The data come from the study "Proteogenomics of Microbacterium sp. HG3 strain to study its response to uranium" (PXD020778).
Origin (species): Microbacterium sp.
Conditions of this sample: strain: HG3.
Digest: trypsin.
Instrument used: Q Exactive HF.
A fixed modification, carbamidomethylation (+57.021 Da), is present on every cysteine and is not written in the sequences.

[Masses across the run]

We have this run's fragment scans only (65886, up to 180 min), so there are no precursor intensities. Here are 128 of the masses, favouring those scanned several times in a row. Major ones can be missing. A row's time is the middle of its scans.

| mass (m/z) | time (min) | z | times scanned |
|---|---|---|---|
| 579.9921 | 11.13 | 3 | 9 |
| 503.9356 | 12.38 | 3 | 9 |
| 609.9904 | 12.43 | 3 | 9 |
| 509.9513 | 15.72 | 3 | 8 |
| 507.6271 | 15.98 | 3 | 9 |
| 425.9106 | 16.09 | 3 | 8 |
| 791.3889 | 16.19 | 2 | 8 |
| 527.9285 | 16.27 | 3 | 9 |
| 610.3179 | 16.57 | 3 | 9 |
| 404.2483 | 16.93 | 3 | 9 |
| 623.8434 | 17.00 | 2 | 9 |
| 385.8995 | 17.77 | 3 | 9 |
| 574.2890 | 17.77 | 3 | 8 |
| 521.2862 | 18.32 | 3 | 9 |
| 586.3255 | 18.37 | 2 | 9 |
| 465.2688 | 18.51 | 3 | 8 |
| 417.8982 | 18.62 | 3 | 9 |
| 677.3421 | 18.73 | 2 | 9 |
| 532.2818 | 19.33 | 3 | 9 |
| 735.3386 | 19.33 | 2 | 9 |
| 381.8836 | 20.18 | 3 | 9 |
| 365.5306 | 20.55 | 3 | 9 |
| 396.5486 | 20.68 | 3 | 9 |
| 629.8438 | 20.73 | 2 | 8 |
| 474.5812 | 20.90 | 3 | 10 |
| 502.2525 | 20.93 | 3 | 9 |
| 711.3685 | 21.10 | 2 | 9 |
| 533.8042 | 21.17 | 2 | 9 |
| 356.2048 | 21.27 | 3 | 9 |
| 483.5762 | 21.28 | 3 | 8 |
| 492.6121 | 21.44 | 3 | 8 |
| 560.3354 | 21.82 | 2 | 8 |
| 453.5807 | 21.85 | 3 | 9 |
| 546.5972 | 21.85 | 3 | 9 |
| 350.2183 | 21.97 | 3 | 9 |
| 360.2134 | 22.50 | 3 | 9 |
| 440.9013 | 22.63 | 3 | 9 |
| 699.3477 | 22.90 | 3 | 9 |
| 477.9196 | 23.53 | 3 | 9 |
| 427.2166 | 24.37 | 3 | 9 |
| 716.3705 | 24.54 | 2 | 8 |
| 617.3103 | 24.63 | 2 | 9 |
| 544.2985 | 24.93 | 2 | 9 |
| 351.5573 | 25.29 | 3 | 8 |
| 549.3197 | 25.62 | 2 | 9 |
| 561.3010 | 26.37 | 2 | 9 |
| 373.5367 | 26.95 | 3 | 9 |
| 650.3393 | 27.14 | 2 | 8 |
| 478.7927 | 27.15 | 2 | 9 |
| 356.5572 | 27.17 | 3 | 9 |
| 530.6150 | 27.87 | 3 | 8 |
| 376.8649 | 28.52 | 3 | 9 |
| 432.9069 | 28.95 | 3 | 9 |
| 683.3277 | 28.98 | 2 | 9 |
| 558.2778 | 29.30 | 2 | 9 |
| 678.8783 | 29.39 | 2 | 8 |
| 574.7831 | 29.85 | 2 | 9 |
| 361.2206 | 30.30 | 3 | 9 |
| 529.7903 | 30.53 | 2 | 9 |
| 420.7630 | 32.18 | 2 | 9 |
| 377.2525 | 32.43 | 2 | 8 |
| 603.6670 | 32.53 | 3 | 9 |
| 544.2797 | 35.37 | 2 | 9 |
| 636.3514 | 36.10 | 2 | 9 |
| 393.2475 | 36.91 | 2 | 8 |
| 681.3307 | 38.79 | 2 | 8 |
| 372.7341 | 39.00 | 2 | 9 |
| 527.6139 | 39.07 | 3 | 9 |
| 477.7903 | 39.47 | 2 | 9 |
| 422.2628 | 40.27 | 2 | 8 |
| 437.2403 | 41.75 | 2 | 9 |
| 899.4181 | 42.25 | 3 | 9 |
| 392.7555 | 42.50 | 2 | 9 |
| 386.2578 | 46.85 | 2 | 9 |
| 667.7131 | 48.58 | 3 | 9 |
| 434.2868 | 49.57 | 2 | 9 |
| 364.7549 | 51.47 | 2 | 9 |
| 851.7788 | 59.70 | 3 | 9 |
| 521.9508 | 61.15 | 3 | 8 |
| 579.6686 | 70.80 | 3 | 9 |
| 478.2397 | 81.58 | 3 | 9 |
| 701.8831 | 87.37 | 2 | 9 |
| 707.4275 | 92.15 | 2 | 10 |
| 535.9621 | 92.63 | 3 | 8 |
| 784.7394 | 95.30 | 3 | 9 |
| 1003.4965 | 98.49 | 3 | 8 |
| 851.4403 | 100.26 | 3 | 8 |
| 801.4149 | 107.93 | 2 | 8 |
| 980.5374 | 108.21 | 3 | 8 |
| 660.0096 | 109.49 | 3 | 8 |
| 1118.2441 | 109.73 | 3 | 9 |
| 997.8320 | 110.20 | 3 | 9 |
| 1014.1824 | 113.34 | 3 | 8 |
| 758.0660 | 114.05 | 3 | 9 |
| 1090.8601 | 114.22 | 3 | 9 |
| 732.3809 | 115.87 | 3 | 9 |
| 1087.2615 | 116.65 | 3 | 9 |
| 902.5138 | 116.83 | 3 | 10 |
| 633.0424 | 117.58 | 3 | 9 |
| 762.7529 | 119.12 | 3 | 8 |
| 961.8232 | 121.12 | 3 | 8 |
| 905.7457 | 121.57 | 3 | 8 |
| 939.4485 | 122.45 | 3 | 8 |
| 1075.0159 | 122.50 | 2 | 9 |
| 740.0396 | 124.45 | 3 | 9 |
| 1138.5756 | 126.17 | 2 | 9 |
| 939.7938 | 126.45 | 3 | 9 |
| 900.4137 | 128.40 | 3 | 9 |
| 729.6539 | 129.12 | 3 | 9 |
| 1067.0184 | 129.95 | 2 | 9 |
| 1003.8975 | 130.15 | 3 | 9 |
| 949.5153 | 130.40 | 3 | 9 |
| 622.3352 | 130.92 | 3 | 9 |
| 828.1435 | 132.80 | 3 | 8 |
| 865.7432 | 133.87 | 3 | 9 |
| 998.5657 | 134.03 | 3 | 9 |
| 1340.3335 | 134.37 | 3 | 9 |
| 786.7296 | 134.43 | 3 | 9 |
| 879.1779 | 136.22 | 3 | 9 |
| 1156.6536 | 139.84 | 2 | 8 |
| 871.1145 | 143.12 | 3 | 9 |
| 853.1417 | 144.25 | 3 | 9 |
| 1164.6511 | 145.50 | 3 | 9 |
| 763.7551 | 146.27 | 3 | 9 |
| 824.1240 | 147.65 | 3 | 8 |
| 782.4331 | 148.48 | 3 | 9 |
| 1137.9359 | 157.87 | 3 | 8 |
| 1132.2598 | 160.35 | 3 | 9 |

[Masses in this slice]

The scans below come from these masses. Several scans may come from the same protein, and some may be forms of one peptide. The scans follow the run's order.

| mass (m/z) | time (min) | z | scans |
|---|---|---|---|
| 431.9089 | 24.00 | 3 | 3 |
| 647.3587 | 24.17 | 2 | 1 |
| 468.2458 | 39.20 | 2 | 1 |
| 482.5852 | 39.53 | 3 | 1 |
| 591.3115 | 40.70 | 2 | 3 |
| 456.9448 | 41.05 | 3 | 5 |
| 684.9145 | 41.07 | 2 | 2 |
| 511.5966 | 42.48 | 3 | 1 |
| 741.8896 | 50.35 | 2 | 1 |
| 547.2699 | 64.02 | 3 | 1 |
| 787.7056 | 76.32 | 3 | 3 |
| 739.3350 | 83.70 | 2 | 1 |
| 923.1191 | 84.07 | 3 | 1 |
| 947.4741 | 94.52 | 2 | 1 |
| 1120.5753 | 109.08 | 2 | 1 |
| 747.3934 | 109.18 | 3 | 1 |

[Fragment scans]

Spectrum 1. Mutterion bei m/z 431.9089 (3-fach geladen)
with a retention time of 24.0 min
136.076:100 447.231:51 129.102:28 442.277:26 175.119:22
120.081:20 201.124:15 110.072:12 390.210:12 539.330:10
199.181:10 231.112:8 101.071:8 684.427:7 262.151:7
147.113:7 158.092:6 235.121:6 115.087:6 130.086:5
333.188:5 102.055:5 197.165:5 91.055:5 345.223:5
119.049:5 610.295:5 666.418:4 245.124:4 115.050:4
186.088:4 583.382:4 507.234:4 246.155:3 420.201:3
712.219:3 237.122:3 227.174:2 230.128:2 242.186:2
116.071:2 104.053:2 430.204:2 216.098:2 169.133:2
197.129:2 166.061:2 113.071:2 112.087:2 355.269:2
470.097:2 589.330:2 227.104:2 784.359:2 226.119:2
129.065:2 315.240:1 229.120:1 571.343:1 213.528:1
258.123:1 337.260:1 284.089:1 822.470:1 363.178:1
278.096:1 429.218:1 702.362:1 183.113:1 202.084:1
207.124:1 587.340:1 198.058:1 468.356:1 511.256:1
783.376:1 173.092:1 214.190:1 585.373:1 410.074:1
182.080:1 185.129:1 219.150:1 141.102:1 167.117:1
Ions assigned: y1 +R = 175.119, y2 +S = 262.151, y3 +A = 333.188, y4 +G = 390.210, y5 +G = 447.231, y6 +Y = 610.295, b2 +KI = 242.186, b3 +I = 355.269, b4 +I = 468.356, b5 +D = 583.382, b6 +T = 684.427, y1-17 = 158.092, y2-17 = 245.124, y5-18 = 429.218, y5-17 = 430.204, b3-18 = 337.260, b3-18^2 = 169.133, b6-18 = 666.418, a2 = 214.190, internal-GA-28 = 101.071, internal-GG = 115.050, internal-GA = 129.065, internal-GGA = 186.088, internal-II-28 = 199.181, internal-ID-28 = 201.124, internal-GAS = 216.098, internal-II = 227.174, internal-ID = 229.120, Imm-R-17 = 112.087, Imm-Y = 136.076
Peptide matches:
#1 KIIIDTYGGASR (confidence 0.99)
From: Methionine adenosyltransferase (metK, A0ACD4BAM5, Microbacterium maritypicum)

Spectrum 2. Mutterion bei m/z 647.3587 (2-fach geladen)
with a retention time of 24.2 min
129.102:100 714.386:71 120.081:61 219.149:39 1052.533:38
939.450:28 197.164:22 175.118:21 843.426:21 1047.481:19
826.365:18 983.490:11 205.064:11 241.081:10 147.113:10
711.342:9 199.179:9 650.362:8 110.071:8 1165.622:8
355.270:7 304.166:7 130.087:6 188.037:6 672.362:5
Ions assigned: y1 +R = 175.118, y7 = 711.342, y8 +D = 826.365, y9 +I = 939.450, y10 +I = 1052.533, y11 +I = 1165.622, b3 +KII = 355.270
Peptide matches:
#1 KIIIDTYGGASR (confidence 0.90)
From: Methionine adenosyltransferase (metK, A0ACD4BAM5, Microbacterium maritypicum)
Apparently also in the isolation window: VFGM(+15.99)EPAGNVTR/2 at m/z 647.32, with b3 = 304.166, y7 = 714.386, y8 = 843.426, y10 = 1047.481

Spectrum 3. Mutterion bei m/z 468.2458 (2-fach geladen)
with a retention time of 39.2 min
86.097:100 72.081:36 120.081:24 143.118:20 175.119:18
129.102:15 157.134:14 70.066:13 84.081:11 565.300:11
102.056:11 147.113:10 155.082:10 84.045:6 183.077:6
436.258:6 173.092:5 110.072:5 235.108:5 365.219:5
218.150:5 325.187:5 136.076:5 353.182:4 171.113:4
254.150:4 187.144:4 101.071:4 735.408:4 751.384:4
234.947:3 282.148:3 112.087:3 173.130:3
Ions assigned: y1 +K = 147.113, y2 +A = 218.150, y3 +F = 365.219, y4 +A = 436.258, y5 +E = 565.300, y7 +GL = 735.408, y1-18 = 129.102, b2-18 = 183.077, b4-18 = 353.182, a1 = 102.056, a2 = 173.092, internal-GL-28 = 143.118, internal-GL = 171.113, Imm-E-18 = 84.045, Imm-K-17 = 84.081, Imm-L/I = 86.097, Imm-F = 120.081
Peptide matches:
#1 EAGLEAFAK (confidence 0.99)

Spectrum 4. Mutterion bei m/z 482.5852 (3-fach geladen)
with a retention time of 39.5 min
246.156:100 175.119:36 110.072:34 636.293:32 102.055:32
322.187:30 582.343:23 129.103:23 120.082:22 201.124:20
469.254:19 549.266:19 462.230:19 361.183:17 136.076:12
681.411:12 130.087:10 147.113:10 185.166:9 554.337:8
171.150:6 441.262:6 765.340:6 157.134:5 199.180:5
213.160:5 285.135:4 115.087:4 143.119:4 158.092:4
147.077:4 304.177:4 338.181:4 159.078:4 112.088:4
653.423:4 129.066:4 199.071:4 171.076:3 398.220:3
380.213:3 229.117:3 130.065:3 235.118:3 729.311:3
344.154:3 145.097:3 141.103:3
Ions assigned: y1 +R = 175.119, y2 +A = 246.156, y3 +D = 361.183, y4 +T = 462.230, y5 +S = 549.266, y6 +S = 636.293, y7 +E = 765.340, b3 +ALH = 322.187, b4 +F = 469.254, b5 +L = 582.343, b6 +V = 681.411, y1-17 = 158.092, y3-17 = 344.154, b3-18 = 304.177, a2 = 157.134, a4 = 441.262, internal-LV-28 = 185.166, internal-VE-28 = 201.124, internal-LV = 213.160, internal-VE = 229.117, internal-HF = 285.135, internal-LHF = 398.220, Imm-E = 102.055, Imm-H = 110.072, Imm-R-17 = 112.088, Imm-F = 120.082
Peptide matches:
#1 ALHFLVESSTDAR (confidence 0.99)

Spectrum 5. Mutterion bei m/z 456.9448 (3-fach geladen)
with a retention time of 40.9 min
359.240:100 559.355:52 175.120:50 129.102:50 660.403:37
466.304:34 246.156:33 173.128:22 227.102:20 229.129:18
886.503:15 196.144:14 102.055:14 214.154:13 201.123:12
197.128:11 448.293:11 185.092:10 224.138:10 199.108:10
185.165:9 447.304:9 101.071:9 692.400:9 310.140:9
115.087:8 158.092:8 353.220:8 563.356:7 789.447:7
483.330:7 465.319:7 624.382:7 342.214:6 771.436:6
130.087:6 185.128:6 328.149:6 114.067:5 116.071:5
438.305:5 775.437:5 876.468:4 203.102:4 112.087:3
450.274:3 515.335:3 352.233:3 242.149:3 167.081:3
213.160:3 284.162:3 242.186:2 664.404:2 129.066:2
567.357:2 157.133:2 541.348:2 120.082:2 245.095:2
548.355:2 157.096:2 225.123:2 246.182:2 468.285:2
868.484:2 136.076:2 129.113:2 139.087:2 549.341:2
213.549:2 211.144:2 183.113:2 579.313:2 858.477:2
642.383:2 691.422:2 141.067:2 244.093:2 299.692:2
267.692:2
Ions assigned: y1 +R = 175.120, y2 +A = 246.156, y3 +I = 359.240, y5 +TV = 559.355, y6 +T = 660.403, y7 +E = 789.447, y8 +P = 886.503, b2 +QL = 242.149, b4 +KL = 483.330, y1-17 = 158.092, y2-17 = 229.129, y3-17 = 342.214, y5-18 = 541.348, y7-18 = 771.436, y8-18 = 868.484, b2-18 = 224.138, b2-17 = 225.123, b3-18 = 352.233, b3-17 = 353.220, b4-18 = 465.319, b4-17 = 466.304, b5-17 = 563.356, b6-17 = 692.400, a1 = 101.071, a2 = 214.154, internal-IA-28 = 157.133, internal-TV-28 = 173.128, internal-TV-18 = 183.113, internal-TT-18 = 185.092, internal-IA = 185.128, internal-VI-28 = 185.165, internal-PE-28 = 199.108, internal-TV = 201.123, internal-TT = 203.102, internal-LP = 211.144, internal-VI = 213.160, internal-PE = 227.102, internal-LK = 242.186, internal-PET-18 = 310.140, internal-PET = 328.149, internal-KLPE = 468.285, Imm-E = 102.055, Imm-R-17 = 112.087, Imm-R = 129.113
Peptide matches:
#1 QLKLPETTVIAR (confidence 0.99)

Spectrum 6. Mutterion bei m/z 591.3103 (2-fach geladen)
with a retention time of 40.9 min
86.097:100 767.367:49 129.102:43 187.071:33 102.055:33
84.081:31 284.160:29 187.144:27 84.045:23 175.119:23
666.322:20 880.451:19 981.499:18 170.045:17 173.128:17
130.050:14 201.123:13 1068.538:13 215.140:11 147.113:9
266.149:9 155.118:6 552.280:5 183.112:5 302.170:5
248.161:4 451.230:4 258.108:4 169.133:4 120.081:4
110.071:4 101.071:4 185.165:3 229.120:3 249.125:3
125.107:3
Ions assigned: y1 +R = 175.119, y3 +FE = 451.230, y4 +T = 552.280, y5 +N = 666.322, y6 +T = 767.367, y7 +L = 880.451, y8 +T = 981.499, y9 +S = 1068.538, b2 +LS = 201.123, b3 +T = 302.170, b2-18 = 183.112, b3-18 = 284.160, a2 = 173.128, internal-TL-28 = 187.144, internal-TL = 215.140, internal-TF = 249.125, Imm-E-18 = 84.045, Imm-L/I = 86.097, Imm-E = 102.055, Imm-F = 120.081
Peptide matches:
#1 LSTLTNTFER (confidence 0.99)
From: Peptidyl-dipeptidase Dcp (dcp, A0A4Y4B8A6, Microbacterium maritypicum)

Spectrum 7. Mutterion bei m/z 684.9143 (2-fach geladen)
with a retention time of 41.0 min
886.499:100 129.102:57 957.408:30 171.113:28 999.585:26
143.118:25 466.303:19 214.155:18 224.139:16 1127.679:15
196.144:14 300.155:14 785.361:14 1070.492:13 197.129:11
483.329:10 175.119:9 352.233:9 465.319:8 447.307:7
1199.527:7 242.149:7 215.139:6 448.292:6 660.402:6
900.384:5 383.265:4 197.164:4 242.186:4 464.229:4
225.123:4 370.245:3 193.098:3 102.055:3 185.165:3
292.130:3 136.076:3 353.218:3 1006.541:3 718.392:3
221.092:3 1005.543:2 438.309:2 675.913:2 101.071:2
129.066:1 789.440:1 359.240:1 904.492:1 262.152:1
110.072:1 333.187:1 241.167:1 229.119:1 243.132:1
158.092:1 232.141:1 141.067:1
Same neutral mass as scan 5, at another charge and at about the same time. The peaks in common include scan 5's b2, b4, y1, y3, y6, y7 and y8.
Ions assigned: y1 +R = 175.119, y3 +IA = 359.240, y6 +TTV = 660.402, y7 +E = 789.440, y8 +P = 886.499, y9 +L = 999.585, y10 +K = 1127.679, b2 +QL = 242.149, b3 +K = 370.245, b4 +L = 483.329, y1-17 = 158.092, b2-18 = 224.139, b2-17 = 225.123, b3-18 = 352.233, b3-17 = 353.218, b4-18 = 465.319, b4-17 = 466.303, a1 = 101.071, a2 = 214.155, precursor-18^2 = 675.913, internal-LK = 242.186, Imm-E = 102.055
Peptide matches:
#1 QLKLPETTVIAR (confidence 0.99)
Apparently also in the isolation window: AVEIGDTGYMASR/2 at m/z 685.32, with b2 = 171.113, y2 = 262.152, b3 = 300.155, y3 = 333.187, y4 = 464.229, y7 = 785.361, y8 = 900.384, y9 = 957.408, y10 = 1070.492

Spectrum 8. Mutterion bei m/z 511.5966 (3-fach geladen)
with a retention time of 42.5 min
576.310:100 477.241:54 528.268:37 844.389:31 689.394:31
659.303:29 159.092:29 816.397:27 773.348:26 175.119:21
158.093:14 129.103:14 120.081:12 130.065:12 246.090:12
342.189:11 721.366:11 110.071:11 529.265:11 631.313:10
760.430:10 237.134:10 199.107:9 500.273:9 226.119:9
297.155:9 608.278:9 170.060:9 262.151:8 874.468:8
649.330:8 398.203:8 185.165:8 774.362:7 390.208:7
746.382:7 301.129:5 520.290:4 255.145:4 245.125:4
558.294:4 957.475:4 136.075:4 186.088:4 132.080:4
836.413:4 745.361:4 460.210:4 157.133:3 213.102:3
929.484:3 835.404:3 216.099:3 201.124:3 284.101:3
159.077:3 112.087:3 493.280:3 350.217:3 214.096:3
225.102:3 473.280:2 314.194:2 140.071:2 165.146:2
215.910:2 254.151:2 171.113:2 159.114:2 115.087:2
Ions assigned: y1 +R = 175.119, y2 +S = 262.151, y3 +Q = 390.208, y4 +S = 477.241, y5 +V = 576.310, y6 +I = 689.394, y7 +A = 760.430, y8 +N = 874.468, b4 = 342.189, b5 +W = 528.268, b6 +M = 659.303, b7 +N = 773.348, b8 +A = 844.389, b9 +I = 957.475, y1-17 = 158.093, y2-17 = 245.125, y4-17 = 460.210, y5-18 = 558.294, a4 = 314.194, a5 = 500.273, a6 = 631.313, a7 = 745.361, a8 = 816.397, internal-NA = 186.088, internal-SQ = 216.099, internal-MN = 246.090, Imm-R-17 = 112.087, Imm-W = 159.092
Peptide matches:
#1 RGGAWMNAIVSQSR (confidence 0.99)
From: Peptidyl-dipeptidase Dcp (dcp, A0A4Y4B8A6, Microbacterium maritypicum)
Apparently also in the isolation window: VHLYDGTPETFPR/3 at m/z 511.26, with b2 = 237.134, b3 = 350.217, y4 = 520.290, y5 = 649.330, y6 = 746.382

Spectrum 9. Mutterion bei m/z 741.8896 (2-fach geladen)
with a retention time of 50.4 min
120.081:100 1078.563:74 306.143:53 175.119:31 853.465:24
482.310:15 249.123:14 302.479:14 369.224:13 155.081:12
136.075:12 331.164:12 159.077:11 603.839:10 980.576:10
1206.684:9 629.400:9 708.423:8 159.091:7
Ions assigned: y1 +R = 175.119, y3 +PP = 369.224, y4 +L = 482.310, y9 = 853.465, y11 +PQ = 1078.563, b2 +TG = 159.077, b3 +F = 306.143, Imm-F = 120.081
Peptide matches:
#1 TGFVPQGAGADLPPR (confidence 0.99)
From: ATP-binding cassette domain-containing protein (NMQ05_07975, A0ACD4BA43, Microbacterium maritypicum)

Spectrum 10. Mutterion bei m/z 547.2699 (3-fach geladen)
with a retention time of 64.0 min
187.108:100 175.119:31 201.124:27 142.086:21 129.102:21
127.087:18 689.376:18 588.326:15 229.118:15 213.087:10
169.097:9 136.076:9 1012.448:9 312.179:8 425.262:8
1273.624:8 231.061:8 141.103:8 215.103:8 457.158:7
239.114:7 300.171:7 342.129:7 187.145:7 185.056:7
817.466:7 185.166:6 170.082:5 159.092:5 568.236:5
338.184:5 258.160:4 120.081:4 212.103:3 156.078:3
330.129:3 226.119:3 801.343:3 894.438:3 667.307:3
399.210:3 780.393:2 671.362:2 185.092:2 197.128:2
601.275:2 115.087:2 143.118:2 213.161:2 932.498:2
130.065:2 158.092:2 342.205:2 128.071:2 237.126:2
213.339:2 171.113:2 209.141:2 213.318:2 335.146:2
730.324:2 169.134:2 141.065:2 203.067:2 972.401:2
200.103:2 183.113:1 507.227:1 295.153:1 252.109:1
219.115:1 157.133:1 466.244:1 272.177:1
Ions assigned: y1 +H = 156.078, y2 +R = 312.179, y3 +S = 399.210, y5 +SD = 601.275, y6 +E = 730.324, y7 +A = 801.343, y9 +PN = 1012.448, b2 +DL = 229.118, b3 +L = 342.205, y2-17 = 295.153, a2 = 201.124, Imm-W = 159.092
Peptide matches:
#1 DLLWVPNAESDSRH via the M+1 peak (confidence 0.90)
From: ATP-binding cassette domain-containing protein (NMQ05_07975, A0ACD4BA43, Microbacterium maritypicum)

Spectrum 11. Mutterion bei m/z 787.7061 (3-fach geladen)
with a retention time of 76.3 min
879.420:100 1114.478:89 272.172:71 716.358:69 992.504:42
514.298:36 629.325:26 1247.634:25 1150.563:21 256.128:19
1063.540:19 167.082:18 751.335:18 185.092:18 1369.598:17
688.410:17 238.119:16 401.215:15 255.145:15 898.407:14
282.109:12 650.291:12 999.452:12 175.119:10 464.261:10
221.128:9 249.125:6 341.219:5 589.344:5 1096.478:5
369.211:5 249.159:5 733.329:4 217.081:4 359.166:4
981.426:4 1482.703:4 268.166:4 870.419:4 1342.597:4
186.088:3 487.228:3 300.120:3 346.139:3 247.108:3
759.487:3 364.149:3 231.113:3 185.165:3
Ions assigned: y1 +R = 175.119, y2 +P = 272.172, y3 +E = 401.215, y4 +I = 514.298, y5 +D = 629.325, y6 +S = 716.358, y7 +Y = 879.420, y8 +L = 992.504, y9 +A = 1063.540, y10 +S = 1150.563, y11 +P = 1247.634, b3 +SRD = 359.166, b4 +Q = 487.228, b5 +Y = 650.291, b6 +T = 751.335, b7 +F = 898.407, b8 +T = 999.452, b9 +D = 1114.478, b12 +PSA = 1369.598, y2-17 = 255.145, b6-18 = 733.329, b9-18 = 1096.478, internal-PS-18 = 167.082, internal-PS = 185.092, internal-TD = 217.081, internal-TF-28 = 221.128, internal-TF-18 = 231.113, internal-PSA-18 = 238.119, internal-TF = 249.125, internal-PSA = 256.128, internal-DPS-18 = 282.109, internal-DPS = 300.120, internal-FTD-18 = 346.139, internal-FTD = 364.149, internal-PSAL = 369.211
Peptide matches:
#1 SRDQYTFTDPSALYSDIEPR (confidence 0.99)

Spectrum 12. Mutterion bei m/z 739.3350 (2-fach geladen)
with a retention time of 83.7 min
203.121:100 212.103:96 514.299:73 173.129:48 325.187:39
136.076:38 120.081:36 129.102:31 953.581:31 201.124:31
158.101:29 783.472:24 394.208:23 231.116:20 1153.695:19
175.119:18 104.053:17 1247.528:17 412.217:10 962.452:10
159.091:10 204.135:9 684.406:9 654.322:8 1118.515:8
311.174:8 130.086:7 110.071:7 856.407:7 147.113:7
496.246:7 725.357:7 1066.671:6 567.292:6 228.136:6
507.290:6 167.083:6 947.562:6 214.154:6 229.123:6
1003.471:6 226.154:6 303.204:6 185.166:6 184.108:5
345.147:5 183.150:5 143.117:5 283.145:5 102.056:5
Ions assigned: y1 +K = 147.113, y3 +WY = 496.246, y4 +A = 567.292, y5 +S = 654.322, y6 +A = 725.357, y7 +M = 856.407, y8 +F = 1003.471, y9 +D = 1118.515, y10 +E = 1247.528, b2 +MV = 231.116, y1-18 = 129.102, y1-17 = 130.086, a2 = 203.121, Imm-E = 102.056, Imm-M = 104.053, Imm-F = 120.081, Imm-Y = 136.076, Imm-W = 159.091
Peptide matches:
#1 MVEDFMASAWYK (confidence 0.90)

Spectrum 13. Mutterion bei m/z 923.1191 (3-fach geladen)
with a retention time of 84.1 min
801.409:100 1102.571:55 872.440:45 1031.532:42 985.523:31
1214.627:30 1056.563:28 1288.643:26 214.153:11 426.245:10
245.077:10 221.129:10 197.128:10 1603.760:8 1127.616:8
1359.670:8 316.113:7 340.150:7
Ions assigned: y4 = 426.245, y7 +PFM = 801.409, y8 +A = 872.440, y9 +L = 985.523, y10 +A = 1056.563, y11 +A = 1127.616, y12 +S = 1214.627, a2 = 221.129
Peptide matches:
#1 TFGTPHGSGGPGSGANAVSAALAPFMPGPR via the M+1 peak (confidence 0.55)
#2 TFGTPHGSGGPGSGAN(+0.98)AVSAALAPFMPGPR (confidence 0.05)
#3 none of these (confidence 0.40)
A deamidated peptide is hard to tell from a heavier isotope of the unmodified one.

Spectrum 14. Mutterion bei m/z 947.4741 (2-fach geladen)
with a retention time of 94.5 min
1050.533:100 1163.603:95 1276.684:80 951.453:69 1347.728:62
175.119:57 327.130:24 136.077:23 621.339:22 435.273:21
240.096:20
Ions assigned: y1 +R = 175.119, y3 +FI = 435.273, y5 +AD = 621.339, y8 +TND = 951.453, y9 +V = 1050.533, y10 +L = 1163.603, y11 +L = 1276.684, y12 +A = 1347.728, b2-18 = 240.096, b3-18 = 327.130
Peptide matches:
#1 EQSMAALLVTNDADFIR (confidence 0.99)
From: ATP-binding cassette domain-containing protein (NMQ05_07975, A0ACD4BA43, Microbacterium maritypicum)

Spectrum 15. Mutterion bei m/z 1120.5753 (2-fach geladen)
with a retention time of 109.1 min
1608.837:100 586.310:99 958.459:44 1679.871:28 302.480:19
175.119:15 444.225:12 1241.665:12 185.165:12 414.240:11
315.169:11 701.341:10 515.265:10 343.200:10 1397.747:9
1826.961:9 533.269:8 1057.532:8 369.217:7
Ions assigned: y1 +R = 175.119, y4 +PWQ = 586.310, y5 +D = 701.341, y7 +WA = 958.459, y8 +V = 1057.532, y10 +AL = 1241.665, y12 +GV = 1397.747, y14 +PN = 1608.837, y15 +A = 1679.871, y16 +F = 1826.961, b4 = 343.200, b5 +A = 414.240, internal-TAAA = 315.169
Peptide matches:
#1 VTAAAFAPNGVALVWADPWQR (confidence 0.90)

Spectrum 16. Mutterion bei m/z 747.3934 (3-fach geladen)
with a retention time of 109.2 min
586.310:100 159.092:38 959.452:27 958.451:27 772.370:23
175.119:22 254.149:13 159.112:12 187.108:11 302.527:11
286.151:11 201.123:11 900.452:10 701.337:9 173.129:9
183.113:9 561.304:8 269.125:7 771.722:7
The same neutral mass as scan 15, at another charge and at about the same time. Shared peaks include that scan's y1, y4, y5 and y7.
Ions assigned: y1 +R = 175.119, y4 +PWQ = 586.310, y5 +D = 701.337, y6 +A = 772.370, y7 +W = 958.451, b2 +VT = 201.123, b6 = 561.304, b10 = 900.452, y2-17 = 286.151, b2-18 = 183.113, b3-18 = 254.149, a2 = 173.129, internal-PNG = 269.125, Imm-W = 159.092, y7+i = 959.452
Peptide matches:
#1 VTAAAFAPNGVALVWADPWQR (confidence 0.90)

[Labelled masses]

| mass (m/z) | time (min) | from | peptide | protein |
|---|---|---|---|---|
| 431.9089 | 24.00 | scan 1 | KIIIDTYGGASR | metK |
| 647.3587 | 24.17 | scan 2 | KIIIDTYGGASR | metK |
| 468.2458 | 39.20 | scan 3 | EAGLEAFAK | - |
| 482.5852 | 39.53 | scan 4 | ALHFLVESSTDAR | - |
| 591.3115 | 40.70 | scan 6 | LSTLTNTFER | dcp |
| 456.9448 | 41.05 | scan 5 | QLKLPETTVIAR | - |
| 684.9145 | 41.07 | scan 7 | QLKLPETTVIAR | - |
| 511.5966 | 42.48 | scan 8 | RGGAWMNAIVSQSR | dcp |
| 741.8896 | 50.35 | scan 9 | TGFVPQGAGADLPPR | ATP-binding cassette domain-containing protein (A0ACD4BA43) |
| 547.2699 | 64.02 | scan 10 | DLLWVPNAESDSRH via the M+1 peak | ATP-binding cassette domain-containing protein (A0ACD4BA43) |
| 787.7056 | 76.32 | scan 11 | SRDQYTFTDPSALYSDIEPR | - |
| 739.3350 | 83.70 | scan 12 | MVEDFMASAWYK | - |
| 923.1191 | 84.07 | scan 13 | TFGTPHGSGGPGSGANAVSAALAPFMPGPR via the M+1 peak (uncertain) | - |
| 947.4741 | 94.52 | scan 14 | EQSMAALLVTNDADFIR | ATP-binding cassette domain-containing protein (A0ACD4BA43) |
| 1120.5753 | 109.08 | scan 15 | VTAAAFAPNGVALVWADPWQR | - |
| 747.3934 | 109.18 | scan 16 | VTAAAFAPNGVALVWADPWQR | - |

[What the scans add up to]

- Scans 6 and 8: 2 peptides of Peptidyl-dipeptidase Dcp (dcp, A0A4Y4B8A6, Microbacterium maritypicum). These scans cover residues 166-175 and 424-437 of its 683 residues.
- Scans 9, 10 and 14: 3 peptides of ATP-binding cassette domain-containing protein (NMQ05_07975, A0ACD4BA43, Microbacterium maritypicum). These scans cover residues 96-110, 206-222 and 244-257 of its 257 residues.